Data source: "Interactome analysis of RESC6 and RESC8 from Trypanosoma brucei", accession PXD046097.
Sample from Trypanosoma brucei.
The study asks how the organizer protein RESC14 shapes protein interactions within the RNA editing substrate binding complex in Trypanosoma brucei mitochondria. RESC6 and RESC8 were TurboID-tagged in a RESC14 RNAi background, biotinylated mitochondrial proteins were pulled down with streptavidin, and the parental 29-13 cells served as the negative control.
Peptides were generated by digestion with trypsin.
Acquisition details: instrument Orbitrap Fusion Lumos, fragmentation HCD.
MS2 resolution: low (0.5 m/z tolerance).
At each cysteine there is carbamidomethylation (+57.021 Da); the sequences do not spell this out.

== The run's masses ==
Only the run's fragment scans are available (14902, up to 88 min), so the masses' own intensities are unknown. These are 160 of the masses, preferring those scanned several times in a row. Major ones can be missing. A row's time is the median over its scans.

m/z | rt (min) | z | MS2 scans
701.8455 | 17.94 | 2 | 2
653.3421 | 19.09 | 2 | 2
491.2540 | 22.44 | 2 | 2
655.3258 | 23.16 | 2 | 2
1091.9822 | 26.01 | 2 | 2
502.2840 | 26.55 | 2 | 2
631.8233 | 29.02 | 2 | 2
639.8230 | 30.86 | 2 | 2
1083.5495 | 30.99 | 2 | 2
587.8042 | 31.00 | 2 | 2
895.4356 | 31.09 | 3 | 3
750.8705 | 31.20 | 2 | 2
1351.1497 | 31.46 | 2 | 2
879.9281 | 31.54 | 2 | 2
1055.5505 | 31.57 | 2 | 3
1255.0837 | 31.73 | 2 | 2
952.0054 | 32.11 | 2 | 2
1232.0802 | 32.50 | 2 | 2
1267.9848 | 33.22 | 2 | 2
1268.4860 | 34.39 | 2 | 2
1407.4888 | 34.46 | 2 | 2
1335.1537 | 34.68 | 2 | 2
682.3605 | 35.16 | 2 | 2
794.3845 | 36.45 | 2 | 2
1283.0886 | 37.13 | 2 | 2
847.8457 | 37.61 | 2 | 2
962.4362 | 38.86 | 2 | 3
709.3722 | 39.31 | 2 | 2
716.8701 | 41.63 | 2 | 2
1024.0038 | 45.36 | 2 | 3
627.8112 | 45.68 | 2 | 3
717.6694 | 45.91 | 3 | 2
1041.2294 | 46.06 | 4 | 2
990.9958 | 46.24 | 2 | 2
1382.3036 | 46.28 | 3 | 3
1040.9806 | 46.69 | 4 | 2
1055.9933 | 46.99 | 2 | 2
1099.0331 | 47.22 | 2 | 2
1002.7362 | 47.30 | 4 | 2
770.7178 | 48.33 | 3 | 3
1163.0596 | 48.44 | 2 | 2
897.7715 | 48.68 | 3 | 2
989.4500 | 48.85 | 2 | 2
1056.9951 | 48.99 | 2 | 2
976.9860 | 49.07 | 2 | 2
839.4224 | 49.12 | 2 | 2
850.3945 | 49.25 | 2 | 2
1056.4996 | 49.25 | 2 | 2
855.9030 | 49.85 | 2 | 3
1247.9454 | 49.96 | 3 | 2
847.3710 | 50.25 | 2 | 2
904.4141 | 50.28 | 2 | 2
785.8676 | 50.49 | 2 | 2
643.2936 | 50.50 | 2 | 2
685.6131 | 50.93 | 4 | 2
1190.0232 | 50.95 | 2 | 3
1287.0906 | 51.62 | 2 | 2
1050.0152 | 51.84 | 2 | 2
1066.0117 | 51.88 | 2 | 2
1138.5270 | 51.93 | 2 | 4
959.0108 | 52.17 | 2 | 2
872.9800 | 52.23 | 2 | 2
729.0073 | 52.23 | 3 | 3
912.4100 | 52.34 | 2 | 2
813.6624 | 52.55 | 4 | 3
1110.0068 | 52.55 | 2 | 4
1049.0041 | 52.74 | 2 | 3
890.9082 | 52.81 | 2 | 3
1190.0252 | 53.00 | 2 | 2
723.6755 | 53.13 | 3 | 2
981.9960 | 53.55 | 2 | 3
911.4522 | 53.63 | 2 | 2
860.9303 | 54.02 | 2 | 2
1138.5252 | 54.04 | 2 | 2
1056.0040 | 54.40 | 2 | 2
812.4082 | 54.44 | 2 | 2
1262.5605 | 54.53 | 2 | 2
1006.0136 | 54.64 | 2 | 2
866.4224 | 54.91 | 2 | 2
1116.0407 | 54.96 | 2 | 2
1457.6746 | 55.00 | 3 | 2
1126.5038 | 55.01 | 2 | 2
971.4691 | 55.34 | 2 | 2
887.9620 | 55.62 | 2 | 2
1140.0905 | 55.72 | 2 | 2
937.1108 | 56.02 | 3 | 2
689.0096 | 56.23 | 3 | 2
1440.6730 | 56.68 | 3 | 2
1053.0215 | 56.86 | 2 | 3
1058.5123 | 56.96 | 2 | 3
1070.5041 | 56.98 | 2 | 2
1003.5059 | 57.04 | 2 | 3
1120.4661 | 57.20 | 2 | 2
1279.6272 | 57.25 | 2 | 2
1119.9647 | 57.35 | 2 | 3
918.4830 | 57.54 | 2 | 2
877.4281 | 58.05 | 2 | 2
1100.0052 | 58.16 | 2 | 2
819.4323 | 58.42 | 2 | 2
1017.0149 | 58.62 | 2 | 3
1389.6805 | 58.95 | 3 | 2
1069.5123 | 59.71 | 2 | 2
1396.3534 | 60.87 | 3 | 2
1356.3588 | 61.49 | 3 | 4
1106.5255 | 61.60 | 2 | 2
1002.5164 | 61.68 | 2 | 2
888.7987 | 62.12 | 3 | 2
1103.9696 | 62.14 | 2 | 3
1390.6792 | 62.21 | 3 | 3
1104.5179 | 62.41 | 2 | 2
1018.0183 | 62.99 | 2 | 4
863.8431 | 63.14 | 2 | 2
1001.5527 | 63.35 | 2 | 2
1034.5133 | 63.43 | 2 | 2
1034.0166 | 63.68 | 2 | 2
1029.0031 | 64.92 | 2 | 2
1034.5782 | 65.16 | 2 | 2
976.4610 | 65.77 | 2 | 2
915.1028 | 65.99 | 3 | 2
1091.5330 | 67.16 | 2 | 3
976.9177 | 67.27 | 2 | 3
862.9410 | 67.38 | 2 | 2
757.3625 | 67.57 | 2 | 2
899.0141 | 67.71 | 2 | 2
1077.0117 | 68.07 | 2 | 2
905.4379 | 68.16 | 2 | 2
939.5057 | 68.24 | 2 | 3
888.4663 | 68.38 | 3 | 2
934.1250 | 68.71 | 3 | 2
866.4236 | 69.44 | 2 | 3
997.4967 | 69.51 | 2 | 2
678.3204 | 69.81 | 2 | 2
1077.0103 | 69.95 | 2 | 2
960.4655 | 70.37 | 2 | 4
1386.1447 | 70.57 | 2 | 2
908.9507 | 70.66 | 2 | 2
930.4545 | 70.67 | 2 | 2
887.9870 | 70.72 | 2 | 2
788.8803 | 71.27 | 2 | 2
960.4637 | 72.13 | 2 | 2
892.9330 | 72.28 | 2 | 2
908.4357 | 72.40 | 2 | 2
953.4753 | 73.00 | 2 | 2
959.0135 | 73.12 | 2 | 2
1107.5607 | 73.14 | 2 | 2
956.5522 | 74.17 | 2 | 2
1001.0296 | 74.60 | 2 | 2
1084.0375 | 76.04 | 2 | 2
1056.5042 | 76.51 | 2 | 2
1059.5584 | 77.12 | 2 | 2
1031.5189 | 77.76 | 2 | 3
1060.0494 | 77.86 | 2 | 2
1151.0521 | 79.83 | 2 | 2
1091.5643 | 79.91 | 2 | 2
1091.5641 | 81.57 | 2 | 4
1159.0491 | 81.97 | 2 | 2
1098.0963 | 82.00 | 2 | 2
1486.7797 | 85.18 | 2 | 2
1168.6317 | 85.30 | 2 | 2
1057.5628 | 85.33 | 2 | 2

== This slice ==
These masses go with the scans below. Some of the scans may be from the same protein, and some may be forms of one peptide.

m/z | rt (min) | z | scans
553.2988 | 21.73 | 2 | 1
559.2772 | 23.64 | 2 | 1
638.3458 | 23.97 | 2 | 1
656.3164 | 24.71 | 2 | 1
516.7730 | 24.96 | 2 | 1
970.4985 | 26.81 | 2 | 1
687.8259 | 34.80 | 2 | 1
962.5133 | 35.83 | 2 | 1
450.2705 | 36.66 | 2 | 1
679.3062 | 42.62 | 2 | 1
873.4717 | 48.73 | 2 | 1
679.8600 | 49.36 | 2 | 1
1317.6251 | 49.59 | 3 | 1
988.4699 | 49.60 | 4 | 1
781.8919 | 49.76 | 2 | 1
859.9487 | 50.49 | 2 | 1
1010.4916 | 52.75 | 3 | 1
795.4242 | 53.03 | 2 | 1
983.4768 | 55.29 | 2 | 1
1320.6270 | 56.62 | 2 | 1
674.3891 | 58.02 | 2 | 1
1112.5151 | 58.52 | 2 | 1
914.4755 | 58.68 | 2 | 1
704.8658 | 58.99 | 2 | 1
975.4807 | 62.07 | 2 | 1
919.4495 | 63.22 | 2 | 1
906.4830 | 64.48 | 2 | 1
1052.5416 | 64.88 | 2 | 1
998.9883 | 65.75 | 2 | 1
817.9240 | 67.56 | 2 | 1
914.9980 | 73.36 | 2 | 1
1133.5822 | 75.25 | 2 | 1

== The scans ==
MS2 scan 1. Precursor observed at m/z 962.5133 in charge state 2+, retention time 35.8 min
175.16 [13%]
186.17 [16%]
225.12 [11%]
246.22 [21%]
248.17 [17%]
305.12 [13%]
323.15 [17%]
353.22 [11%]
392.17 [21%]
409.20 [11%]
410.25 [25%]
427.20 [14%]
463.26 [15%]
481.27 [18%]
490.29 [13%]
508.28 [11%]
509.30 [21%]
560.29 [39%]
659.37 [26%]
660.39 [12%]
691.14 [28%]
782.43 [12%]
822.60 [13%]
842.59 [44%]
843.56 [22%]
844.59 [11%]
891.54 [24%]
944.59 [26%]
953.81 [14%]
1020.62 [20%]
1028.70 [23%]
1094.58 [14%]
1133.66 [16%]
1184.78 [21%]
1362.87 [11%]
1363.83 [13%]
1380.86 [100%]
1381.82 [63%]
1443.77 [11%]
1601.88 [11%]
Interpreted peaks: 186.17 = b2 | 225.12 = b3-H2O | 248.17 = y2 | 427.20 = b5-H2O | 490.29 = y4 | 691.14 = y13++ | 891.54 = y8 | 953.81 = precursor-H2O++ | 1028.70 = y9 | 1184.78 = y11 | 1362.87 = y13-H2O | 1363.83 = y13-NH3 | 1380.86 = y13 | 1381.82 = y13 isotope
Call: ANGTTVPVGVHTSNVEITK
Confidence in the match: 90%
Other contenders: n/a
Source protein: 60S ribosomal protein L26, putative (Tb08.11J15.540, Q57YL9)

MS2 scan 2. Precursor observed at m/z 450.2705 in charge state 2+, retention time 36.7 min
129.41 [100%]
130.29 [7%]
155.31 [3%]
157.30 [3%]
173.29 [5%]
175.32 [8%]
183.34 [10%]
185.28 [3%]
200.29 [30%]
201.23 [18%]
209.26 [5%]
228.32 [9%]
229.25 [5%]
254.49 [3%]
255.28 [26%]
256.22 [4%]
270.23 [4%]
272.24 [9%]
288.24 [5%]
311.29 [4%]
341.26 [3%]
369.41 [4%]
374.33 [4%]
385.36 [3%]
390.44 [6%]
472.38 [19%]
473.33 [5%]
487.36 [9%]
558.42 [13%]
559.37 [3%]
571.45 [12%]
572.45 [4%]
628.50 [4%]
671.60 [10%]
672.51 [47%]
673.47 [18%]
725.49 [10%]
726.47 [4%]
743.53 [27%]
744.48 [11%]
Interpreted peaks: 157.30 = y1-H2O | 175.32 = y1 | 228.32 = y2-H2O | 374.33 = y3 | 385.36 = a4 | 487.36 = y4 | 558.42 = y5 | 559.37 = y5 isotope | 671.60 = y6 | 725.49 = b7 | 726.47 = b7 isotope
Call: EVLALQAR
Confidence in the match: 90%
Other contenders: AGVLMRPR (10%)
Another sequence also explains some of the peaks.

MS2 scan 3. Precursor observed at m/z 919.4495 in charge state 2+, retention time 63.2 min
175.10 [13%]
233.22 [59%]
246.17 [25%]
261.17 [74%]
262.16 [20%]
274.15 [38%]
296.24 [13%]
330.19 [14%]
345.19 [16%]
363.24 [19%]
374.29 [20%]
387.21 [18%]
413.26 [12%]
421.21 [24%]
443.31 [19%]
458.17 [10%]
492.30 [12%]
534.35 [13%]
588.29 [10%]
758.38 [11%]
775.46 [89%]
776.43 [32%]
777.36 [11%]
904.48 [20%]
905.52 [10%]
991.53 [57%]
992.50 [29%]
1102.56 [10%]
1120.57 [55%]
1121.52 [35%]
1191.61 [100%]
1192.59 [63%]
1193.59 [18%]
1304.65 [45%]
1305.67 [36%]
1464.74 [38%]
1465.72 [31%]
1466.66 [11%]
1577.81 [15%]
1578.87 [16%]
Interpreted peaks: 175.10 = y1 | 233.22 = a2 | 261.17 = b2 | 262.16 = y2 | 345.19 = y3-H2O | 363.24 = y3 | 374.29 = b3 | 492.30 = y4 | 534.35 = b4 | 758.38 = y6-NH3 | 775.46 = y6 | 776.43 = y6 isotope | 904.48 = y7 | 905.52 = y7 isotope | 991.53 = y8 | 992.50 = y8 isotope | 1102.56 = y9-H2O | 1120.57 = y9 | 1121.52 = y9 isotope | 1191.61 = y10 | 1192.59 = y10 isotope | 1304.65 = y11 | 1305.67 = y11 isotope | 1464.74 = y12 | 1465.72 = y12 isotope | 1577.81 = y13 | 1578.87 = y13 isotope
Call: IFLCLAESEPWETSR
Confidence in the match: 99%
Other contenders: n/a
Source protein: Uncharacterized protein (Tb10.70.1620, Q38B62)

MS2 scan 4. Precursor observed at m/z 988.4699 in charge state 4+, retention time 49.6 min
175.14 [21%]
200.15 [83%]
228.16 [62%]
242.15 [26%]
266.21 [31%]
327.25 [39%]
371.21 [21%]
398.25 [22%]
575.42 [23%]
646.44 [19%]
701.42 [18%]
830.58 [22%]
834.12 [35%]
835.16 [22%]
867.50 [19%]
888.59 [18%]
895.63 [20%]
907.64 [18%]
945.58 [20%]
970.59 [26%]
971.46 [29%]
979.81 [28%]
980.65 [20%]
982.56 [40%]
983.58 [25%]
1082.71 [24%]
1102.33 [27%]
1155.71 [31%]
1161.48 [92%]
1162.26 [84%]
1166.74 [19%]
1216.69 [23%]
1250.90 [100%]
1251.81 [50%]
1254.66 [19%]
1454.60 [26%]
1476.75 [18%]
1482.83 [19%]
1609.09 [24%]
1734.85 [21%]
Interpreted peaks: 175.14 = y1 | 200.15 = a2 | 228.16 = b2 | 266.21 = y4++ | 327.25 = b3 | 398.25 = b4 | 646.44 = b7-NH3 | 701.42 = y6 | 830.58 = y7 | 834.12 = y22+++ | 945.58 = y8 | 1082.71 = y9 | 1102.33 = y19++ | 1161.48 = y31+++ | 1166.74 = y20++ | 1250.90 = y22++ | 1254.66 = y11 | 1454.60 = y25++ | 1609.09 = y28++
Call: NIVAAPPAPLVYEDPAECDDSEVQDTAHDEAVEVKR via the M+1 peak
Confidence in the match: 55%
Other contenders: NIVAAPPAPLVYEDPAECDDSEVQ[Deamidated]DTAHDEAVEVKR (30%)
Deamidation and a 13C precursor both add about 1 Da.
Source protein: Kinetoplast-associated protein, putative (Tb08.10K10.440, Q57YV4)

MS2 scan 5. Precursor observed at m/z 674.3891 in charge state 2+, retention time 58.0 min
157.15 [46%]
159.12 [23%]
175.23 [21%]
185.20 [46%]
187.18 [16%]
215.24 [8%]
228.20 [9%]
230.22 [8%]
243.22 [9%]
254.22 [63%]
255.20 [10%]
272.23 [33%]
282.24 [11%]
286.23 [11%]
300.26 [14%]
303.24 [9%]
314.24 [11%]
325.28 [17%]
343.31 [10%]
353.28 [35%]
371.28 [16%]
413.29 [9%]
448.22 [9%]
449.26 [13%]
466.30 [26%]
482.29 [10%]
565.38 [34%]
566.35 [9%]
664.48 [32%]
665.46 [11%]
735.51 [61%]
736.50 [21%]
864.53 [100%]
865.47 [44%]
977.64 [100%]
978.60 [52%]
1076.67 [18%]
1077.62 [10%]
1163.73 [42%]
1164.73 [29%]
Interpreted peaks: 157.15 = a2 | 175.23 = y1 | 185.20 = b2 | 254.22 = b3-H2O | 272.23 = b3 | 286.23 = y2-NH3 | 303.24 = y2 | 343.31 = a4 | 353.28 = b4-H2O | 371.28 = b4 | 448.22 = y3-H2O | 449.26 = y3-NH3 | 466.30 = y3 | 565.38 = y4 | 566.35 = y4 isotope | 664.48 = y5 | 735.51 = y6 | 736.50 = y6 isotope | 864.53 = y7 | 865.47 = y7 isotope | 977.64 = y8 | 978.60 = y8 isotope | 1076.67 = y9 | 1077.62 = y9 isotope | 1163.73 = y10 | 1164.73 = y10 isotope
Call: ALSVIEAVVYQR
Confidence in the match: 99%
Other contenders: n/a
Source protein: Uncharacterized protein (Tb08.10K10.250, Q57YT8)

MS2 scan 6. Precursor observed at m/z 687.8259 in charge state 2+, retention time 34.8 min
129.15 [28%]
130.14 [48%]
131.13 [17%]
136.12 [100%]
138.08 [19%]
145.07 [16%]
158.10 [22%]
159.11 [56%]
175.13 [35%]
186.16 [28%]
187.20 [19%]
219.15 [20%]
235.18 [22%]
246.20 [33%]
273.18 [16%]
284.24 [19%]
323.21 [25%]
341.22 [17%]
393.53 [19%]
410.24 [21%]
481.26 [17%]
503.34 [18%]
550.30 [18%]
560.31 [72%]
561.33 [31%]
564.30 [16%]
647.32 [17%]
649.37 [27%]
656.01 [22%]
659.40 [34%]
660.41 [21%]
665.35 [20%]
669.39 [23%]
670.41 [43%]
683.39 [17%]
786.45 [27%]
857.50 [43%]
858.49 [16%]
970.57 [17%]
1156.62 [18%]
Interpreted peaks: 158.10 = y1-NH3 | 159.11 = immonium W | 175.13 = y1 | 219.15 = b2 | 550.30 = y4 | 649.37 = y5 | 786.45 = y6 | 857.50 = y7 | 858.49 = y7 isotope | 970.57 = y8 | 1156.62 = y9
Call: AM[Oxidation]WLAHVCSQR
Confidence in the match: 99%
Other contenders: n/a
Source protein: Uncharacterized protein (Tb10.70.1620, Q38B62)

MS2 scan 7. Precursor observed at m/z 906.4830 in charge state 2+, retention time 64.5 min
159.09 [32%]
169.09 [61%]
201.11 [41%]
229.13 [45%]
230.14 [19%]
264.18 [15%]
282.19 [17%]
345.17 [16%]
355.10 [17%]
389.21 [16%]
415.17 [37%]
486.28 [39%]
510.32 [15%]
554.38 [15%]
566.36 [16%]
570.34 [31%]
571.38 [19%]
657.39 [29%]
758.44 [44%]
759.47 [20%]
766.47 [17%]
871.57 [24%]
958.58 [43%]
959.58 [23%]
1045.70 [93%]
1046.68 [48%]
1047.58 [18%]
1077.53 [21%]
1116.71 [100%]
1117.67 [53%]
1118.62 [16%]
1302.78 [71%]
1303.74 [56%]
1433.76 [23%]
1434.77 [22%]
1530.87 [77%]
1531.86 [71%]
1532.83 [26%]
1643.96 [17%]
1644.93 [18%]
Interpreted peaks: 159.09 = immonium W | 169.09 = b2 | 264.18 = b3-H2O | 282.19 = b3 | 345.17 = y3 | 510.32 = b5 | 570.34 = y5 | 657.39 = y6 | 758.44 = y7 | 759.47 = y7 isotope | 871.57 = y8 | 958.58 = y9 | 959.58 = y9 isotope | 1045.70 = y10 | 1046.68 = y10 isotope | 1116.71 = y11 | 1117.67 = y11 isotope | 1302.78 = y12 | 1303.74 = y12 isotope | 1433.76 = y13 | 1434.77 = y13 isotope | 1530.87 = y14 | 1531.86 = y14 isotope | 1643.96 = y15 | 1644.93 = y15 isotope
Call: APLPMWASSLTSPQLGR
Confidence in the match: 99%
Other contenders: n/a
Source protein: SET domain-containing protein (Tb04.1D20.170, Q57Y34)

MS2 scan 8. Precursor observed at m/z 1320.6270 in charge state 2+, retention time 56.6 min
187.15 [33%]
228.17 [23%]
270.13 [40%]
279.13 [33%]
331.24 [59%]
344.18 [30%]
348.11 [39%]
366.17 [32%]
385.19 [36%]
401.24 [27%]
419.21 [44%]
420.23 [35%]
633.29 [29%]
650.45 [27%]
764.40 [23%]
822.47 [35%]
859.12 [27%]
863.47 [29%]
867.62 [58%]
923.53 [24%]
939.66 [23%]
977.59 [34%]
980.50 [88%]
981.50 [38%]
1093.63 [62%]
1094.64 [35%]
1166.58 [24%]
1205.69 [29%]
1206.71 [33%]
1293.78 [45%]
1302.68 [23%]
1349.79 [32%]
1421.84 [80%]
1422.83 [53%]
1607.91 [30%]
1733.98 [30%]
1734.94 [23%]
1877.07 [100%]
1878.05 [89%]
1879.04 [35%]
Interpreted peaks: 187.15 = a2 | 344.18 = b3 | 633.29 = b5 | 650.45 = y6 | 764.40 = b6 | 822.47 = y8 | 923.53 = y9 | 980.50 = y10 | 981.50 = y10 isotope | 1093.63 = y11 | 1094.64 = y11 isotope | 1206.71 = y12 | 1293.78 = y13 | 1421.84 = y15 | 1422.83 = y15 isotope | 1607.91 = y17 | 1877.07 = y20 | 1878.05 = y20 isotope
Call: TLEECMPGDSVGASILGTGDTTTLSK
Confidence in the match: 90%
Other contenders: n/a
Source protein: Elongation factor TU, putative (Tb10.389.0070, Q388R1)

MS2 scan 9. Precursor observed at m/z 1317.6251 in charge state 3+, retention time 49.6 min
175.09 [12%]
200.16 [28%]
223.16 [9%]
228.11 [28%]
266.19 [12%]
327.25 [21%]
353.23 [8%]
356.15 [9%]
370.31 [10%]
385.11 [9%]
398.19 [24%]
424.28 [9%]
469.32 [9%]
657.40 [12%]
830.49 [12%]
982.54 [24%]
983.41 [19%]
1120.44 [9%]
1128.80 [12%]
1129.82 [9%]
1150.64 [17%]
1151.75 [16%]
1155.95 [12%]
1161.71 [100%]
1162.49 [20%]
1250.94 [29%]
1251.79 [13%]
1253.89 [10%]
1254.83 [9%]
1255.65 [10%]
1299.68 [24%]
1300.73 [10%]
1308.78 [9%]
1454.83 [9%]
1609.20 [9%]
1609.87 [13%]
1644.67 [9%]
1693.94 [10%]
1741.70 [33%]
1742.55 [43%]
Interpreted peaks: 175.09 = y1 | 200.16 = a2 | 228.11 = b2 | 266.19 = y4++ | 327.25 = b3 | 370.31 = a4 | 398.19 = b4 | 469.32 = b5 | 830.49 = y7 | 1161.71 = y31+++ | 1250.94 = y22++ | 1299.68 = y23-H2O++ | 1308.78 = y23++ | 1454.83 = y25++ | 1609.20 = y28++ | 1644.67 = y29++ | 1741.70 = y31++
Call: NIVAAPPAPLVYEDPAECDDSEVQ[Deamidated]DTAHDEAVEVKR
Confidence in the match: 50%
Other contenders: NIVAAPPAPLVYEDPAECDDSEVQDTAHDEAVEVKR via the M+1 peak (20%)
Deamidation and a 13C precursor both add about 1 Da.
Source protein: Kinetoplast-associated protein, putative (Tb08.10K10.440, Q57YV4), if the peptide is right

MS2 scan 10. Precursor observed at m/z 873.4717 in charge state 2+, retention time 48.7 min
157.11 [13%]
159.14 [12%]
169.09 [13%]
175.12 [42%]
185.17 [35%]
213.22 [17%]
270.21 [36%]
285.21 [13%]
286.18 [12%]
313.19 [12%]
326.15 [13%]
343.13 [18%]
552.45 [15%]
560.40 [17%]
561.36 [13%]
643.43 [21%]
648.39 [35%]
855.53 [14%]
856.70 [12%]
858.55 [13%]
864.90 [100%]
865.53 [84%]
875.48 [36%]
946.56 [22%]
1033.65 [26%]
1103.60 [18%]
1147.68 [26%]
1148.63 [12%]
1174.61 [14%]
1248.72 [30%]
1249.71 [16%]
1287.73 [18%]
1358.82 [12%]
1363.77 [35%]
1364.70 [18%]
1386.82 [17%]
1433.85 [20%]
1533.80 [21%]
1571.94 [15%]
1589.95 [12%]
Interpreted peaks: 157.11 = y1-H2O | 175.12 = y1 | 285.21 = a3 or y2-H2O | 313.19 = b3 | 343.13 = y3-NH3 | 552.45 = b10++ | 643.43 = y6 | 858.55 = b8-NH3 | 864.90 = precursor-H2O++ | 875.48 = b8 | 946.56 = a9 | 1103.60 = b10 | 1174.61 = b11 | 1249.71 = y11 | 1287.73 = b12 | 1358.82 = a13 | 1386.82 = b13 | 1433.85 = y13 | 1571.94 = b15 | 1589.95 = y15
Call: RGVPSYQSVEAIVGQR
Confidence in the match: 99%
Other contenders: n/a
Source protein: SET domain-containing protein (Tb04.1D20.170, Q57Y34)

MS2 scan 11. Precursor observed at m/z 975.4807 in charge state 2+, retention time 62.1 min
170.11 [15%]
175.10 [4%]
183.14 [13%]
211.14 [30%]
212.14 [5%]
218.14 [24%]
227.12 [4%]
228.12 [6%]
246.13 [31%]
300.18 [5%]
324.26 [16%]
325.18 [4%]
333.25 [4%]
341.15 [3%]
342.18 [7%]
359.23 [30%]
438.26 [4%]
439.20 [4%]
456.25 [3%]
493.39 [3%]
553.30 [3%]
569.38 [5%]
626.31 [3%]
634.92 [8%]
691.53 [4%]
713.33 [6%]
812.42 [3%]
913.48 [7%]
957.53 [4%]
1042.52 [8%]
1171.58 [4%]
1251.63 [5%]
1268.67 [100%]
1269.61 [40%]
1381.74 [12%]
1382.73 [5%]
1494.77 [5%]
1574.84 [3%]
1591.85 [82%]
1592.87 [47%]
Interpreted peaks: 175.10 = y1 | 218.14 = a2 | 228.12 = b2-H2O | 246.13 = b2 | 333.25 = y3 | 341.15 = b3-H2O | 342.18 = b3-NH3 | 359.23 = b3 | 438.26 = b4-H2O | 456.25 = b4 | 553.30 = y5 | 569.38 = b5 | 634.92 = y11++ | 691.53 = y12++ | 713.33 = y6 | 812.42 = y7 | 913.48 = y8 | 1042.52 = y9 | 1171.58 = y10 | 1251.63 = y11-NH3 | 1268.67 = y11 | 1269.61 = y11 isotope | 1381.74 = y12 | 1382.73 = y12 isotope | 1494.77 = y13 | 1574.84 = y14-NH3 | 1591.85 = y14 | 1592.87 = y14 isotope
Call: NMIPLLPEETVCGYASR
Confidence in the match: 99%
Other contenders: n/a
Source protein: Uncharacterized protein (Tb10.70.1620, Q38B62)

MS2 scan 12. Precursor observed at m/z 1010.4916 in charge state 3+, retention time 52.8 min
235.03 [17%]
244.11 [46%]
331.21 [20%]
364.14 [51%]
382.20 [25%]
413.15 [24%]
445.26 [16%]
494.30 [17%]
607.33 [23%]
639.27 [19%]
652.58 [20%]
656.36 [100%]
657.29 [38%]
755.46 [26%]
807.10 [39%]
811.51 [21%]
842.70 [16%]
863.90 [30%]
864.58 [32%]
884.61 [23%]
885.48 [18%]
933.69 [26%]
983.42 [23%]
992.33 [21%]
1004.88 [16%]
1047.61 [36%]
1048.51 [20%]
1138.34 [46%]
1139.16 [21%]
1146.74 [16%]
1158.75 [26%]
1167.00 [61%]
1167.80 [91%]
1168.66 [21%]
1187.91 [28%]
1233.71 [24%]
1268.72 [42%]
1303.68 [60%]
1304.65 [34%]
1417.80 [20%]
Interpreted peaks: 244.11 = y2 | 331.21 = y3 | 364.14 = b3-H2O | 382.20 = b3 | 445.26 = y4 | 652.58 = b11++ | 656.36 = y6 | 657.29 = y6 isotope | 755.46 = y7 | 807.10 = b14++ | 842.70 = b15++ | 863.90 = y16++ | 884.61 = y8 | 933.69 = b17-H2O++ | 992.33 = b18++ | 1004.88 = precursor-H2O+++ | 1047.61 = y9 | 1048.51 = y9 isotope | 1138.34 = b20++ | 1146.74 = y10 | 1167.00 = y21++ | 1187.91 = b21++ | 1233.71 = y11 | 1303.68 = b11 | 1304.65 = b11 isotope | 1417.80 = y13
Call: FSFLSDPSERHPPDALSVYEVPNNSPK
Confidence in the match: 99%
Other contenders: n/a
Source protein: SET domain-containing protein (Tb04.1D20.170, Q57Y34)

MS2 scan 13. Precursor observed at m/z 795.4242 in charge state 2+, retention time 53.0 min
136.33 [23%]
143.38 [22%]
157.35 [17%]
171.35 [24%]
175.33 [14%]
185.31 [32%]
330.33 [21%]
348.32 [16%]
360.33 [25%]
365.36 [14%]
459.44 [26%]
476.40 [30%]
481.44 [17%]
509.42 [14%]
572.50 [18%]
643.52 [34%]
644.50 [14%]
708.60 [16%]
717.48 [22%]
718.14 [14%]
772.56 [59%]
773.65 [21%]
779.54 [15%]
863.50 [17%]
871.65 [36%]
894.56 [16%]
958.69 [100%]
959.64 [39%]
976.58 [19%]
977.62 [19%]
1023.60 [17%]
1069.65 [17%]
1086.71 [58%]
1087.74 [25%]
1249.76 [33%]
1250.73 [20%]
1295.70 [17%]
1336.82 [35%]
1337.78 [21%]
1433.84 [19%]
Relative to scan 10, this peptide measures about 156.10 Da lighter. Recurring here: that scan's y1, y6, y11 and y13. Shifted by that mass: that scan's b3 to 157.35 (b2 here).
Interpreted peaks: 136.33 = immonium Y | 157.35 = b2 | 175.33 = y1 | 360.33 = y3 | 459.44 = y4 | 476.40 = a5 | 572.50 = y5 | 643.52 = y6 | 644.50 = y6 isotope | 708.60 = y13-H2O++ | 717.48 = y13++ | 772.56 = y7 | 773.65 = y7 isotope | 871.65 = y8 | 958.69 = y9 | 959.64 = y9 isotope | 1069.65 = y10-NH3 | 1086.71 = y10 | 1087.74 = y10 isotope | 1249.76 = y11 | 1250.73 = y11 isotope | 1336.82 = y12 | 1337.78 = y12 isotope | 1433.84 = y13
Call: GVPSYQSVEAIVGQR
Confidence in the match: 99%
Other contenders: n/a
Source protein: SET domain-containing protein (Tb04.1D20.170, Q57Y34)

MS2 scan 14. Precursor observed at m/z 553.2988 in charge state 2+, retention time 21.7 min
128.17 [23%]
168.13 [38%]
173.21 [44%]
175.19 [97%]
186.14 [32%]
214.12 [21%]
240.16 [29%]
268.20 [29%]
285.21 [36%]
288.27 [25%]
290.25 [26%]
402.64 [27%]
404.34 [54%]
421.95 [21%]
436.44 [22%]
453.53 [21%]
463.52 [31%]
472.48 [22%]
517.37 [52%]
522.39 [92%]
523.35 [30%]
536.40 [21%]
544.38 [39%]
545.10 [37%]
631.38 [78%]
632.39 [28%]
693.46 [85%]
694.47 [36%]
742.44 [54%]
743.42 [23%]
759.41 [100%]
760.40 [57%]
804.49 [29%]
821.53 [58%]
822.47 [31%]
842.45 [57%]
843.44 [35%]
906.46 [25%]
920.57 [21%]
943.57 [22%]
Interpreted peaks: 168.13 = b2-H2O | 175.19 = y1 | 186.14 = b2 | 268.20 = b3-NH3 | 285.21 = b3 | 288.27 = y2 | 522.39 = y4 | 523.35 = y4 isotope | 544.38 = precursor-H2O++ | 693.46 = y6 | 694.47 = y6 isotope | 804.49 = y7-NH3 | 821.53 = y7 | 822.47 = y7 isotope | 920.57 = y8
Call: QGVQGNPHLR
Confidence in the match: 99%
Other contenders: n/a
Source protein: Uncharacterized protein (Tb10.70.1620, Q38B62)

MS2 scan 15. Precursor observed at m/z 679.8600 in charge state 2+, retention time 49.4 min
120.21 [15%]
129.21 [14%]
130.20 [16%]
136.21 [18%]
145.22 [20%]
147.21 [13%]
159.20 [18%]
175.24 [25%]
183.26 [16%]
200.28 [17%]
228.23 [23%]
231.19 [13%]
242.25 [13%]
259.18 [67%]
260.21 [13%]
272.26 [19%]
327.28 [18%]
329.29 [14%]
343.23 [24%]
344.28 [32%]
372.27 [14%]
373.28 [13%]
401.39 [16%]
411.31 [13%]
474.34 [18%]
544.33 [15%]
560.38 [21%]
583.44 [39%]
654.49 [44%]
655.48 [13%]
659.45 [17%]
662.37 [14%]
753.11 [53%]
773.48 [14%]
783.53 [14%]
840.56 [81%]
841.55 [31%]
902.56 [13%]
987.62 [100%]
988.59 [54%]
Interpreted peaks: 120.21 = immonium F | 145.22 = b2 | 175.24 = y1 | 231.19 = a3 | 242.25 = b3-NH3 | 259.18 = b3 | 272.26 = y2 | 344.28 = a4 | 372.27 = b4 | 373.28 = y3 | 583.44 = y5 | 654.49 = y6 | 655.48 = y6 isotope | 783.53 = y7 | 840.56 = y8 | 841.55 = y8 isotope | 987.62 = y9 | 988.59 = y9 isotope
Call: SGNIFGEAPITPR
Confidence in the match: 99%
Other contenders: n/a
Source protein: Uncharacterized protein (Tb07.28B13.860, Q57WE2)

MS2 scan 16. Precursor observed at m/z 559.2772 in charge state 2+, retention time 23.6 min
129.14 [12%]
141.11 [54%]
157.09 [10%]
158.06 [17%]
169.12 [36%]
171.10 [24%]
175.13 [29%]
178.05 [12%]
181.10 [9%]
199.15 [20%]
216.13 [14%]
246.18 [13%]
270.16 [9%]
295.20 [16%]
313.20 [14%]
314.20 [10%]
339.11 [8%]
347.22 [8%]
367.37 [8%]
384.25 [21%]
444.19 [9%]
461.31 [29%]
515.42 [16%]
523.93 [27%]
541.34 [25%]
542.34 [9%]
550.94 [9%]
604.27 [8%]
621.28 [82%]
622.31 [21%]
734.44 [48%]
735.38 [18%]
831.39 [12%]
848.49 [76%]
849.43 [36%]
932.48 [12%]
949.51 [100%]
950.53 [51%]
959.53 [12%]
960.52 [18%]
Interpreted peaks: 141.11 = a2 | 157.09 = y1-H2O | 158.06 = y1-NH3 | 169.12 = b2 | 175.13 = y1 | 246.18 = y2 | 270.16 = b3 | 347.22 = y3 | 384.25 = b4 | 444.19 = y4-NH3 | 461.31 = y4 | 523.93 = y9++ | 604.27 = y5-NH3 | 621.28 = y5 | 622.31 = y5 isotope | 734.44 = y6 | 735.38 = y6 isotope | 831.39 = y7-NH3 | 848.49 = y7 | 849.43 = y7 isotope | 932.48 = y8-NH3 | 949.51 = y8 | 950.53 = y8 isotope
Call: APTNLCNTAR
Confidence in the match: 99%
Other contenders: n/a
Source protein: Uncharacterized protein (Tb10.70.1620, Q38B62)

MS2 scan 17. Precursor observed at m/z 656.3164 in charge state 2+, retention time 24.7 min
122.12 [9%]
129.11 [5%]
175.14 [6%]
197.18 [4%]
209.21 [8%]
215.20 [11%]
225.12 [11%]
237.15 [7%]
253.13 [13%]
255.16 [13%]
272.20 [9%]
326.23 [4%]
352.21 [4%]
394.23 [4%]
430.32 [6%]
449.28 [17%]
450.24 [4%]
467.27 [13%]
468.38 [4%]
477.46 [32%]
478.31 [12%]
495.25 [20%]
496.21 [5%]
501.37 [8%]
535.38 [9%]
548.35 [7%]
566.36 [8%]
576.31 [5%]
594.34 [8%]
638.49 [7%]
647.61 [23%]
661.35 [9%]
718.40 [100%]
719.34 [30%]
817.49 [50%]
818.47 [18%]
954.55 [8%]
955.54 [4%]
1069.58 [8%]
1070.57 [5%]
Interpreted peaks: 175.14 = y1 | 215.20 = a2 | 225.12 = b2-H2O | 255.16 = y2-NH3 | 272.20 = y2 | 430.32 = y4 | 467.27 = a4 | 477.46 = y9++ or b4-H2O | 495.25 = b4 | 496.21 = b4 isotope | 501.37 = y5 | 535.38 = y10++ | 566.36 = a5 | 576.31 = b5-H2O | 594.34 = b5 | 647.61 = precursor-H2O++ | 661.35 = y6 | 718.40 = y7 | 719.34 = y7 isotope | 817.49 = y8 | 818.47 = y8 isotope | 954.55 = y9 | 955.54 = y9 isotope | 1069.58 = y10 | 1070.57 = y10 isotope
Call: ELDHVGCASAPR
Confidence in the match: 90%
Other contenders: n/a
Source protein: Uncharacterized protein (Tb10.70.1620, Q38B62)

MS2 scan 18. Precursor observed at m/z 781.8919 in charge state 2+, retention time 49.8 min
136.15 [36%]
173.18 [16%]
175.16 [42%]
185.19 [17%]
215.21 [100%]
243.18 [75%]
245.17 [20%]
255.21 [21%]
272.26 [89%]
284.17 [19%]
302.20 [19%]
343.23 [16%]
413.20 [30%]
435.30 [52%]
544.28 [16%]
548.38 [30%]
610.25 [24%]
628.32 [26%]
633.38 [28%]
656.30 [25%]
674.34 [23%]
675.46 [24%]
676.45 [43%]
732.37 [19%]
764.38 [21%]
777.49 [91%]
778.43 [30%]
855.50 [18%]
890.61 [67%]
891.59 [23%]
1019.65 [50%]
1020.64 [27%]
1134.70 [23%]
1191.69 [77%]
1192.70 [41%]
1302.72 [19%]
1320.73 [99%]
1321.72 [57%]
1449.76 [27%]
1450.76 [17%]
Interpreted peaks: 136.15 = immonium Y | 175.16 = y1 | 215.21 = a2 | 243.18 = b2 | 255.21 = y2-NH3 | 272.26 = y2 | 435.30 = y3 | 544.28 = b5 | 548.38 = y4 | 656.30 = b6-NH3 | 676.45 = y5 | 777.49 = y6 | 778.43 = y6 isotope | 890.61 = y7 | 891.59 = y7 isotope | 1019.65 = y8 | 1020.64 = y8 isotope | 1134.70 = y9 | 1191.69 = y10 | 1192.70 = y10 isotope | 1302.72 = y11-H2O | 1320.73 = y11 | 1321.72 = y11 isotope | 1449.76 = y12 | 1450.76 = y12 isotope
Call: IEEGDELTQLYPR
Confidence in the match: 99%
Other contenders: n/a
Source protein: SET domain-containing protein (Tb04.1D20.170, Q57Y34)

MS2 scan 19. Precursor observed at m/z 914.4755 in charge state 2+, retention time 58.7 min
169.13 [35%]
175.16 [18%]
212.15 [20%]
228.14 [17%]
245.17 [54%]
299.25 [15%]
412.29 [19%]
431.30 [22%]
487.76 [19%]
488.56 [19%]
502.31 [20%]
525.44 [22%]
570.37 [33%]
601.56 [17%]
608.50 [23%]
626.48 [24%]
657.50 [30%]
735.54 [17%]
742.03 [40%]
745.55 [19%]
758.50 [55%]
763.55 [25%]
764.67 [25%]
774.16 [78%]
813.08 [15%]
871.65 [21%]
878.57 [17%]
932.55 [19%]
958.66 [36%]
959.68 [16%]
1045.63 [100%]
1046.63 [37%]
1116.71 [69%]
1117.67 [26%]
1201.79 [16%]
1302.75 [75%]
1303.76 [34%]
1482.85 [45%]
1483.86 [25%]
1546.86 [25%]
Relative to scan 7, the neutral mass is about 15.99 Da heavier. The peaks in common include that scan's y5, y6, y7, y8, y9, y10, y11 and y12. Shifted by that mass: that scan's y14 to 1546.86.
Interpreted peaks: 169.13 = b2 | 175.16 = y1 | 570.37 = y5 | 657.50 = y6 | 758.50 = y7 | 774.16 = y14++ | 871.65 = y8 | 958.66 = y9 | 959.68 = y9 isotope | 1045.63 = y10 | 1046.63 = y10 isotope | 1116.71 = y11 | 1117.67 = y11 isotope | 1302.75 = y12 | 1303.76 = y12 isotope | 1546.86 = y14
Call: APLPM[Oxidation]WASSLTSPQLGR
Confidence in the match: 99%
Other contenders: n/a
Source protein: SET domain-containing protein (Tb04.1D20.170, Q57Y34)

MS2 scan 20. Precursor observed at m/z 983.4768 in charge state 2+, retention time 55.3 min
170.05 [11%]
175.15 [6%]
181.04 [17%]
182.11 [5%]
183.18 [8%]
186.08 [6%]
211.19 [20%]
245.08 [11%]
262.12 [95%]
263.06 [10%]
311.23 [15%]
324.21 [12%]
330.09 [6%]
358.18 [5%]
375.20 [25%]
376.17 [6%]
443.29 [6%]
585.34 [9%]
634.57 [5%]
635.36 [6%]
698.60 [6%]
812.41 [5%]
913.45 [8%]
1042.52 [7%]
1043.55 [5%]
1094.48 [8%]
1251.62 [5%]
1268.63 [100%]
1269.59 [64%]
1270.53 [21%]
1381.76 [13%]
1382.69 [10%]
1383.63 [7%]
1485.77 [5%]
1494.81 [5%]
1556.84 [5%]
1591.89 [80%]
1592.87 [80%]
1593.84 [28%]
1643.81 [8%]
Against scan 11, this peptide measures about 15.99 Da heavier. Shared peaks include that scan's y1, y7, y8, y9, y11, y12, y13 and y14. Moved by the same mass: that scan's b3 to 375.20, b5 to 585.34.
Interpreted peaks: 175.15 = y1 | 245.08 = b2-NH3 | 262.12 = b2 or y2 | 358.18 = b3-NH3 | 375.20 = b3 | 376.17 = b3 isotope | 585.34 = b5 | 698.60 = b6 | 812.41 = y7 | 913.45 = y8 | 1042.52 = y9 | 1043.55 = y9 isotope | 1251.62 = y11-NH3 | 1268.63 = y11 | 1269.59 = y11 isotope | 1381.76 = y12 | 1382.69 = y12 isotope | 1494.81 = y13 | 1591.89 = y14 | 1592.87 = y14 isotope
Call: NM[Oxidation]IPLLPEETVCGYASR
Confidence in the match: 98%
Other contenders: n/a
Source protein: Uncharacterized protein (Tb10.70.1620, Q38B62)

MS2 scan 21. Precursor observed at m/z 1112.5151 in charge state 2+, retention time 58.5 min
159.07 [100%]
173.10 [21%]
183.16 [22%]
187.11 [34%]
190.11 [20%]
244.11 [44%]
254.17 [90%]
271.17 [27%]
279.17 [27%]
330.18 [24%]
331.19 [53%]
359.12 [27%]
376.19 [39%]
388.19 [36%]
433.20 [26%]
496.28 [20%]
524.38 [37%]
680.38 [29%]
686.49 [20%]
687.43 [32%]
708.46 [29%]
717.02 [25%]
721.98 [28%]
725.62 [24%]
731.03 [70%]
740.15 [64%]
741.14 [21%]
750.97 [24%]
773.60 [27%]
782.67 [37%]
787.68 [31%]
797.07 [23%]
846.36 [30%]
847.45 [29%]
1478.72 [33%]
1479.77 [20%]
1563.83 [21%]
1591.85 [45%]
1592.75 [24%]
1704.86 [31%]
Interpreted peaks: -
Call: unassigned

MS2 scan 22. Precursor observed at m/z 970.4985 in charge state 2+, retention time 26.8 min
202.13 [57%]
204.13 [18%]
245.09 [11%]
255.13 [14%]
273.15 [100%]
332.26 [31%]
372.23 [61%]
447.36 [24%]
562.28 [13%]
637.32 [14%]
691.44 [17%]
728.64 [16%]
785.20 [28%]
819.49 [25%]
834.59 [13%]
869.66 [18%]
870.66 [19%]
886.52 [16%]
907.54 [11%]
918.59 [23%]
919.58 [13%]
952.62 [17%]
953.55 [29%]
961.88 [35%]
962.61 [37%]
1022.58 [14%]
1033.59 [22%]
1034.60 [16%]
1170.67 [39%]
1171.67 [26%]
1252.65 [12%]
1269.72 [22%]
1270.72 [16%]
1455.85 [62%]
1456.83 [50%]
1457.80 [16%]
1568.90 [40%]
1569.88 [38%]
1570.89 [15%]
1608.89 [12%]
Interpreted peaks: 202.13 = b2 | 204.13 = y2 | 245.09 = a3 | 255.13 = b3-H2O | 273.15 = b3 | 332.26 = y3 | 372.23 = b4 | 447.36 = y4 | 562.28 = y5 | 691.44 = y6 | 728.64 = y13++ | 785.20 = y14++ | 819.49 = y7 | 834.59 = y15++ | 907.54 = b9 | 918.59 = y8 | 919.58 = y8 isotope | 961.88 = precursor-H2O++ | 1022.58 = b10 | 1033.59 = y9 | 1034.60 = y9 isotope | 1170.67 = y10 | 1171.67 = y10 isotope | 1252.65 = y11-NH3 | 1269.72 = y11 | 1270.72 = y11 isotope | 1455.85 = y13 | 1456.83 = y13 isotope | 1568.90 = y14 | 1569.88 = y14 isotope | 1608.89 = b15
Call: NSAVLGEVHDVKEDDKGK
Confidence in the match: 99%
Other contenders: n/a
Source protein: Uncharacterized protein (Tb08.10K10.250, Q57YT8)

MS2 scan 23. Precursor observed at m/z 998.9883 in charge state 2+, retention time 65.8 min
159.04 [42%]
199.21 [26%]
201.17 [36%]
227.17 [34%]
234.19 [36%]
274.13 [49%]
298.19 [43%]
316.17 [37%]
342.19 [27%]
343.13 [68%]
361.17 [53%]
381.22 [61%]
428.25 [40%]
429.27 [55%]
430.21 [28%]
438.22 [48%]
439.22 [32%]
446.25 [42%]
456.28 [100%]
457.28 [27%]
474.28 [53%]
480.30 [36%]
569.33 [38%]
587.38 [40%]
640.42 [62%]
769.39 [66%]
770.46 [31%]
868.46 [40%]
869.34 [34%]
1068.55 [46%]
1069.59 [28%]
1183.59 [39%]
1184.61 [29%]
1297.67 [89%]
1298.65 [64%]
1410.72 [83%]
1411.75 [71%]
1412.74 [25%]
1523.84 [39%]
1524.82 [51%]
Interpreted peaks: 159.04 = b2 | 234.19 = y2 | 274.13 = b3 | 343.13 = b4-H2O | 361.17 = b4 | 381.22 = y3 | 446.25 = a5 | 456.28 = b5-H2O | 457.28 = b5-H2O isotope | 474.28 = b5 | 480.30 = y4 | 569.33 = b6-H2O | 587.38 = b6 | 640.42 = y5 | 769.39 = y6 | 770.46 = y6 isotope | 868.46 = y7 | 1068.55 = y9 | 1069.59 = y9 isotope | 1183.59 = y10 | 1184.61 = y10 isotope | 1297.67 = y11 | 1298.65 = y11 isotope | 1410.72 = y12 | 1411.75 = y12 isotope | 1523.84 = y13
Call: SADSLLLNDAEVECVFSK
Confidence in the match: 99%
Other contenders: n/a
Source protein: Uncharacterized protein (Tb08.10K10.250, Q57YT8)

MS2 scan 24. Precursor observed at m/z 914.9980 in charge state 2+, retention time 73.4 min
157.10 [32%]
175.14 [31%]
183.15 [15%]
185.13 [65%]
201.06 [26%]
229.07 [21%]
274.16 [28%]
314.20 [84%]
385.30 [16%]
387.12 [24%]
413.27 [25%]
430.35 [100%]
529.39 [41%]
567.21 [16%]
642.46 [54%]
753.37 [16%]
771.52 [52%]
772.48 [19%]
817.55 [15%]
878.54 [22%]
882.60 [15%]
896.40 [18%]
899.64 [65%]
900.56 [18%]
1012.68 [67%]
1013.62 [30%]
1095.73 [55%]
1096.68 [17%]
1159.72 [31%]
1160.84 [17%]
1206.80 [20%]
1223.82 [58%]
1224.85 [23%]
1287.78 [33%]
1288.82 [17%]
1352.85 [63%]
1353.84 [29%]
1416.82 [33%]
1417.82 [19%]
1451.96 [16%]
Interpreted peaks: 157.10 = a2 | 175.14 = y1 | 185.13 = b2 | 274.16 = y2 | 314.20 = b3 | 385.30 = a4 | 413.27 = b4 | 430.35 = y4 | 529.39 = y5 | 642.46 = y6 | 771.52 = y7 | 772.48 = y7 isotope | 817.55 = b7 | 882.60 = y8-NH3 | 899.64 = y8 | 900.56 = y8 isotope | 1012.68 = y9 | 1013.62 = y9 isotope | 1159.72 = y10 | 1160.84 = y10 isotope | 1287.78 = y11 | 1288.82 = y11 isotope | 1416.82 = y12 | 1417.82 = y12 isotope
Call: LAEVEQM[Oxidation]LQELVGVVR
Confidence in the match: 99%
Other contenders: n/a
Source protein: Uncharacterized protein (Tb03.25B21.30, Q57XK5)

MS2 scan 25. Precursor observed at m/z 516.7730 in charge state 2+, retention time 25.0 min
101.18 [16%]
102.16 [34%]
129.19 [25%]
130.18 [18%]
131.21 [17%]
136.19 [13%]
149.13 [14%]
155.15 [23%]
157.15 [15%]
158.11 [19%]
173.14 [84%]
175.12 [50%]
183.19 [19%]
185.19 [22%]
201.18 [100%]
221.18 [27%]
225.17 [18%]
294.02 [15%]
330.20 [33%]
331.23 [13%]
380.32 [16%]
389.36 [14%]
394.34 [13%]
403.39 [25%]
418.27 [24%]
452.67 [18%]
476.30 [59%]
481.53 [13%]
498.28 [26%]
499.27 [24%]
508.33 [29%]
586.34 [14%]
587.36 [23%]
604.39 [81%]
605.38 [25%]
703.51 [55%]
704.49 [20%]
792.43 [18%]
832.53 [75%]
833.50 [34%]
Interpreted peaks: 157.15 = y1-H2O | 158.11 = y1-NH3 | 173.14 = a2 | 175.12 = y1 | 183.19 = b2-H2O | 201.18 = b2 | 330.20 = b3 | 389.36 = y3 | 476.30 = y4 | 481.53 = y8++ | 587.36 = y5-NH3 | 604.39 = y5 | 605.38 = y5 isotope | 703.51 = y6 | 704.49 = y6 isotope | 832.53 = y7 | 833.50 = y7 isotope
Call: AEEVQSTIR
Confidence in the match: 99%
Other contenders: n/a
Source protein: SET domain-containing protein (Tb04.1D20.170, Q57Y34)

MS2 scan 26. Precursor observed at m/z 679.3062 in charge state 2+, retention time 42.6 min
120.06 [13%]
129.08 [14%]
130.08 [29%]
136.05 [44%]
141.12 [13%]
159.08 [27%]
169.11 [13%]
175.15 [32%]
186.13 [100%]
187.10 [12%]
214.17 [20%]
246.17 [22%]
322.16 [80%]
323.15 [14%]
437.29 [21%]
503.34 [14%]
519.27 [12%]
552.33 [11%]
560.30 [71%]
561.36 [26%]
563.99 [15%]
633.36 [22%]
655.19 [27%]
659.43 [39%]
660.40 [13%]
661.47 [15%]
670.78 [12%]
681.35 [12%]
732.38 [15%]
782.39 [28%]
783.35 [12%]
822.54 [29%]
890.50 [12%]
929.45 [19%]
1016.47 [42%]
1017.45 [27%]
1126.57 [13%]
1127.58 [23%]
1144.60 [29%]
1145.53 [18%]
Interpreted peaks: 120.06 = immonium F | 175.15 = y1 | 186.13 = a2 | 214.17 = b2 | 322.16 = y2 | 437.29 = y3 | 552.33 = y4 | 659.43 = b6-H2O | 660.40 = b6-H2O isotope | 681.35 = y5 | 782.39 = y6 | 783.35 = y6 isotope | 929.45 = y7 | 1016.47 = y8 | 1017.45 = y8 isotope | 1126.57 = y9-H2O | 1127.58 = y9-NH3 | 1144.60 = y9 | 1145.53 = y9 isotope
Call: NVQSFTEDDFR
Confidence in the match: 99%
Other contenders: n/a
Source protein: Uncharacterized protein (Tb03.25B21.30, Q57XK5)

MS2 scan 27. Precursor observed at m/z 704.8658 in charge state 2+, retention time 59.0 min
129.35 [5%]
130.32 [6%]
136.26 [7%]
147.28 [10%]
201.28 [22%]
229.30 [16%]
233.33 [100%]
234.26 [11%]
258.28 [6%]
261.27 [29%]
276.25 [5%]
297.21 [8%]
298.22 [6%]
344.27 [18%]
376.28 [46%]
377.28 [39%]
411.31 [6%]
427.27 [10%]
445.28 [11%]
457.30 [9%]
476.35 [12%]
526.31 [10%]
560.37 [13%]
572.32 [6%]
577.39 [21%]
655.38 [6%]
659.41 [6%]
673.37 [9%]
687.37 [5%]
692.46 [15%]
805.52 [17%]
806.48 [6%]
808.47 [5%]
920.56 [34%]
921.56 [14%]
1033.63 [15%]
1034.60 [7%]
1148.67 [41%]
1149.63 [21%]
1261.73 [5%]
Interpreted peaks: 130.32 = y1-NH3 | 147.28 = y1 | 233.33 = a2 | 258.28 = y2-H2O | 261.27 = b2 | 276.25 = y2 | 376.28 = b3 | 476.35 = y4 | 560.37 = y5-NH3 | 577.39 = y5 | 692.46 = y6 | 805.52 = y7 | 806.48 = y7 isotope | 920.56 = y8 | 921.56 = y8 isotope | 1033.63 = y9 | 1034.60 = y9 isotope | 1148.67 = y10 | 1149.63 = y10 isotope | 1261.73 = y11
Call: FLDIDLDTVTEK
Confidence in the match: 99%
Other contenders: n/a
Source protein: DUF2779 domain-containing protein (Tb11.02.4660, Q384Y7)

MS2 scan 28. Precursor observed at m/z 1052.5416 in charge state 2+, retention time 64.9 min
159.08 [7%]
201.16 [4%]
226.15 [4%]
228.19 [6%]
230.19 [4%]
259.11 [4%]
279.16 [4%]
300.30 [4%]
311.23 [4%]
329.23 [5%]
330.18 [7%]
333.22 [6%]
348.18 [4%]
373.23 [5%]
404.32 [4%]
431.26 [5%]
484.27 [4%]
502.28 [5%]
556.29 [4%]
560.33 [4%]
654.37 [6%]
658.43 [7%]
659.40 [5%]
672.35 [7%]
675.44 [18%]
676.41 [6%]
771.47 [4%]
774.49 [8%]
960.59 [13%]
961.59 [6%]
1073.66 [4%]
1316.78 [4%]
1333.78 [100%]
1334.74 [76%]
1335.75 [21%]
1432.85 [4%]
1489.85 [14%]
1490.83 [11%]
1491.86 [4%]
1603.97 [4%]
Interpreted peaks: 226.15 = b3-H2O | 373.23 = b4 | 431.26 = y3 | 484.27 = b5-H2O | 502.28 = b5 | 560.33 = y4-H2O | 654.37 = b7-H2O | 672.35 = b7 | 675.44 = y5 | 676.41 = y5 isotope | 771.47 = b8 | 774.49 = y6 | 960.59 = y8 | 961.59 = y8 isotope | 1073.66 = y9 | 1316.78 = y11-NH3 | 1333.78 = y11 | 1334.74 = y11 isotope | 1432.85 = y12 | 1489.85 = y13 | 1490.83 = y13 isotope
Call: ATAEELGVPYLGEVPFQQR
Confidence in the match: 99%
Other contenders: n/a
Source protein: MRP protein, putative (Tb11.01.3600, Q383A7)

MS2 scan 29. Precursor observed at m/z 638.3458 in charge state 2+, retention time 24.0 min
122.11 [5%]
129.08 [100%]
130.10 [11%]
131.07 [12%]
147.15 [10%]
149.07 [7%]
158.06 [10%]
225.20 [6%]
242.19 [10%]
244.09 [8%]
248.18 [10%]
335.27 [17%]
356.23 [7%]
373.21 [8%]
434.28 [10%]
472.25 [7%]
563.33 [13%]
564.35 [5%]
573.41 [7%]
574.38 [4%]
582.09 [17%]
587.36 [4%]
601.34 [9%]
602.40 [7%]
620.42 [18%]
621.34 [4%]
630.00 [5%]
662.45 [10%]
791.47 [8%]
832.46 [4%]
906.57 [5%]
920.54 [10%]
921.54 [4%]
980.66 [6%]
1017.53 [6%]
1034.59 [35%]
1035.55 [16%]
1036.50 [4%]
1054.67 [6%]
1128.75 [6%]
Interpreted peaks: 129.08 = y1-H2O | 147.15 = y1 | 225.20 = b2-NH3 | 242.19 = b2 | 248.18 = y2 | 335.27 = y3 | 356.23 = b3 | 434.28 = y4 | 563.33 = y5 | 564.35 = y5 isotope | 582.09 = y10++ | 662.45 = y6 | 791.47 = y7 | 920.54 = y8 | 921.54 = y8 isotope | 1017.53 = y9-NH3 | 1034.59 = y9 | 1035.55 = y9 isotope
Call: LKNEEVEVSTK
Confidence in the match: 99%
Other contenders: n/a
Source protein: DNA repair protein, putative (Tb11.01.0530, Q384L8)

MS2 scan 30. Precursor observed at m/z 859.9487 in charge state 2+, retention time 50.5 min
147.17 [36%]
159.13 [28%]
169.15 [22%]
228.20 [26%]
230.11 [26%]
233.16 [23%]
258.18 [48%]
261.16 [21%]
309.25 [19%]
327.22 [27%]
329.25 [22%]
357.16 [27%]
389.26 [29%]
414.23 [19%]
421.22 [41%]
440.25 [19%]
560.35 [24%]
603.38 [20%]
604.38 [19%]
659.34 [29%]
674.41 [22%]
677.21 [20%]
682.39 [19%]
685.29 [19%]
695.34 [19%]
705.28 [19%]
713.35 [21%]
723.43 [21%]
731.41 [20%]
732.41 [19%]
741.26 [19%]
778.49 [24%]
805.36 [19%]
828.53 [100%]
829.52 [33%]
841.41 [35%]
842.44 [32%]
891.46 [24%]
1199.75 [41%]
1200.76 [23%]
Interpreted peaks: 147.17 = y1 | 233.16 = a2 | 258.18 = y2-H2O | 261.16 = b2 | 389.26 = y3 | 421.22 = b3 | 603.38 = y5 | 674.41 = b6-NH3 | 731.41 = y6 | 778.49 = y14++ | 828.53 = y7 | 829.52 = y7 isotope | 891.46 = b8 | 1199.75 = y11 | 1200.76 = y11 isotope
Call: YPCVGNTVPQTLLEK
Confidence in the match: 99%
Other contenders: n/a
Source protein: Pentacotripeptide-repeat region of PRORP domain-containing protein (Tb10.389.0260, Q388S7)

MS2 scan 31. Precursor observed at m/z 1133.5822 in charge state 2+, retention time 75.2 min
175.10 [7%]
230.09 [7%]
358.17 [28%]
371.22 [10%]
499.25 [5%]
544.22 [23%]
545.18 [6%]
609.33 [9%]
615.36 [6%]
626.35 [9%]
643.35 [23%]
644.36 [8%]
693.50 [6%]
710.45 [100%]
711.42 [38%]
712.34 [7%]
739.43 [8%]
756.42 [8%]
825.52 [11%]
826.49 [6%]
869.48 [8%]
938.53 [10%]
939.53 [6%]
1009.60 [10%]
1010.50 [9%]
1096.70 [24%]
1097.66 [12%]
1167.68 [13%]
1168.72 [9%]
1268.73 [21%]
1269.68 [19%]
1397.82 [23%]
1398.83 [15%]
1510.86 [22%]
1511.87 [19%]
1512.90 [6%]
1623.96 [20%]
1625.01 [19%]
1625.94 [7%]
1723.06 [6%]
Interpreted peaks: 175.10 = y1 | 230.09 = b2 | 358.17 = b3 | 371.22 = y3 | 544.22 = b4 | 545.18 = b4 isotope | 615.36 = a5 | 626.35 = b5-NH3 | 643.35 = b5 | 644.36 = b5 isotope | 693.50 = y7-NH3 | 710.45 = y7 | 711.42 = y7 isotope | 739.43 = b6-NH3 | 756.42 = b6 | 825.52 = y8 | 826.49 = y8 isotope | 869.48 = b7 | 938.53 = y9 | 939.53 = y9 isotope | 1009.60 = y10 | 1096.70 = y11 | 1097.66 = y11 isotope | 1167.68 = y12 | 1168.72 = y12 isotope | 1268.73 = y13 | 1269.68 = y13 isotope | 1397.82 = y14 | 1398.83 = y14 isotope | 1510.86 = y15 | 1511.87 = y15 isotope | 1623.96 = y16 | 1625.01 = y16 isotope | 1723.06 = y17
Call: DNQWVILETASALDPAGNPVR
Confidence in the match: 99%
Other contenders: n/a
Source protein: DUF2779 domain-containing protein (Tb11.02.4660, Q384Y7)

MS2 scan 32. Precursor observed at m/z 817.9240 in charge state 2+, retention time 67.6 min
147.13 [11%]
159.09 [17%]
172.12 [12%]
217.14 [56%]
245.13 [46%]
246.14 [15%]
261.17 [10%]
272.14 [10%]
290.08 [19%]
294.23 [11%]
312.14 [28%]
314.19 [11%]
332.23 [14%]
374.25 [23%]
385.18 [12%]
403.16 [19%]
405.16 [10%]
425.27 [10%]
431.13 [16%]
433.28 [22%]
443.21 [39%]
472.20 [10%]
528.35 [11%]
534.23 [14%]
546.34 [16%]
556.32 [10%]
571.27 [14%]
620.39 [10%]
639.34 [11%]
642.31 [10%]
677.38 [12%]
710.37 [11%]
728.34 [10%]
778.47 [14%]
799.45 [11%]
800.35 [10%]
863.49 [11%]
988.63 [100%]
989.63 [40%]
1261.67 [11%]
Interpreted peaks: 147.13 = y1 | 217.14 = a2 | 245.13 = b2 | 261.17 = y3 | 314.19 = y4-H2O | 332.23 = y4 | 374.25 = b3 | 433.28 = y5 | 528.35 = y6-H2O | 534.23 = b4 | 546.34 = y6 | 677.38 = y7 | 778.47 = y8 | 988.63 = y10 | 989.63 = y10 isotope | 1261.67 = y12
Call: MLECIPLTMLTAGGK
Confidence in the match: 99%
Other contenders: n/a
Source protein: Uncharacterized protein (Tb08.10K10.250, Q57YT8)

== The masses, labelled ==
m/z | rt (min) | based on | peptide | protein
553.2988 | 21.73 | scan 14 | QGVQGNPHLR | Uncharacterized protein (Q38B62)
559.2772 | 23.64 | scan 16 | APTNLCNTAR | Uncharacterized protein (Q38B62)
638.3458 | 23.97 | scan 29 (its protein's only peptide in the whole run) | LKNEEVEVSTK | DNA repair protein, putative (Q384L8) (rests on one peptide)
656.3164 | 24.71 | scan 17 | ELDHVGCASAPR | Uncharacterized protein (Q38B62)
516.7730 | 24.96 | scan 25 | AEEVQSTIR | Tb04.1D20.170
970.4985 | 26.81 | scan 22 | NSAVLGEVHDVKEDDKGK | Tb08.10K10.250
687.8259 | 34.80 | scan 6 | AM[Oxidation]WLAHVCSQR | Uncharacterized protein (Q38B62)
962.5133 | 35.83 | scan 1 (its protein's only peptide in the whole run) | ANGTTVPVGVHTSNVEITK | Tb08.11J15.540 (rests on one peptide)
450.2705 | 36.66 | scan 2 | EVLALQAR | -
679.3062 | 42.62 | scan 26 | NVQSFTEDDFR | Tb03.25B21.30
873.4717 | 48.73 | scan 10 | RGVPSYQSVEAIVGQR | Tb04.1D20.170
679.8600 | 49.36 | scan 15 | SGNIFGEAPITPR | Tb07.28B13.860
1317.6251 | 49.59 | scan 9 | NIVAAPPAPLVYEDPAECDDSEVQ[Deamidated]DTAHDEAVEVKR (uncertain) | Tb08.10K10.440, if the peptide is right
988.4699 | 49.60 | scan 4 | NIVAAPPAPLVYEDPAECDDSEVQDTAHDEAVEVKR via the M+1 peak (uncertain) | Tb08.10K10.440
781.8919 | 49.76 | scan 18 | IEEGDELTQLYPR | Tb04.1D20.170
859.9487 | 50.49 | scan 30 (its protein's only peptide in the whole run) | YPCVGNTVPQTLLEK | Pentacotripeptide-repeat region of PRORP domain-containing protein (Q388S7) (rests on one peptide)
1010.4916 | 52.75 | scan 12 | FSFLSDPSERHPPDALSVYEVPNNSPK | Tb04.1D20.170
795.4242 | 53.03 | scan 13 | GVPSYQSVEAIVGQR | Tb04.1D20.170
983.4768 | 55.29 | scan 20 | NM[Oxidation]IPLLPEETVCGYASR | Uncharacterized protein (Q38B62)
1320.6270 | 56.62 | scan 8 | TLEECMPGDSVGASILGTGDTTTLSK | Elongation factor TU, putative (Q388R1)
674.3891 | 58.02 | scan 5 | ALSVIEAVVYQR | Tb08.10K10.250
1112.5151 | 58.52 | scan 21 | no label | -
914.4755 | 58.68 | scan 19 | APLPM[Oxidation]WASSLTSPQLGR | Tb04.1D20.170
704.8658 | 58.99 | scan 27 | FLDIDLDTVTEK | DUF2779 domain-containing protein (Q384Y7)
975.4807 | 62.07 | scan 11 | NMIPLLPEETVCGYASR | Uncharacterized protein (Q38B62)
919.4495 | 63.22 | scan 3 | IFLCLAESEPWETSR | Uncharacterized protein (Q38B62)
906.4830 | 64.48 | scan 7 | APLPMWASSLTSPQLGR | Tb04.1D20.170
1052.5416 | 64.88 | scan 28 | ATAEELGVPYLGEVPFQQR | MRP protein, putative (Q383A7)
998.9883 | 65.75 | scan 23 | SADSLLLNDAEVECVFSK | Tb08.10K10.250
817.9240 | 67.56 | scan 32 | MLECIPLTMLTAGGK | Tb08.10K10.250
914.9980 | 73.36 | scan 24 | LAEVEQM[Oxidation]LQELVGVVR | Tb03.25B21.30
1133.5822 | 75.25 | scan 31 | DNQWVILETASALDPAGNPVR | DUF2779 domain-containing protein (Q384Y7)

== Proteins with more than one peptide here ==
- Scans 3, 6, 11, 14, 16, 17 and 20: 6 peptides of Uncharacterized protein (Tb10.70.1620, Q38B62). These scans cover residues 67-78, 499-513, 522-549, 741-750 and 1176-1185 of its 1361 residues.
- Scans 5, 22, 23 and 32: 4 peptides of Uncharacterized protein (Tb08.10K10.250, Q57YT8). These scans cover residues 183-200, 449-466, 604-618 and 645-656 of its 1007 residues.
- Scans 7, 10, 12, 13, 18, 19 and 25: 6 peptides of SET domain-containing protein (Tb04.1D20.170, Q57Y34). These scans cover residues 22-30, 63-106, 233-248 and 519-531 of its 563 residues.
- Scans 24 and 26: 2 peptides of Uncharacterized protein (Tb03.25B21.30, Q57XK5). These scans cover residues 124-139 and 458-468 of its 1163 residues.
- Scans 27 and 31: 2 peptides of DUF2779 domain-containing protein (Tb11.02.4660, Q384Y7). These scans cover residues 225-245 and 277-288 of its 967 residues.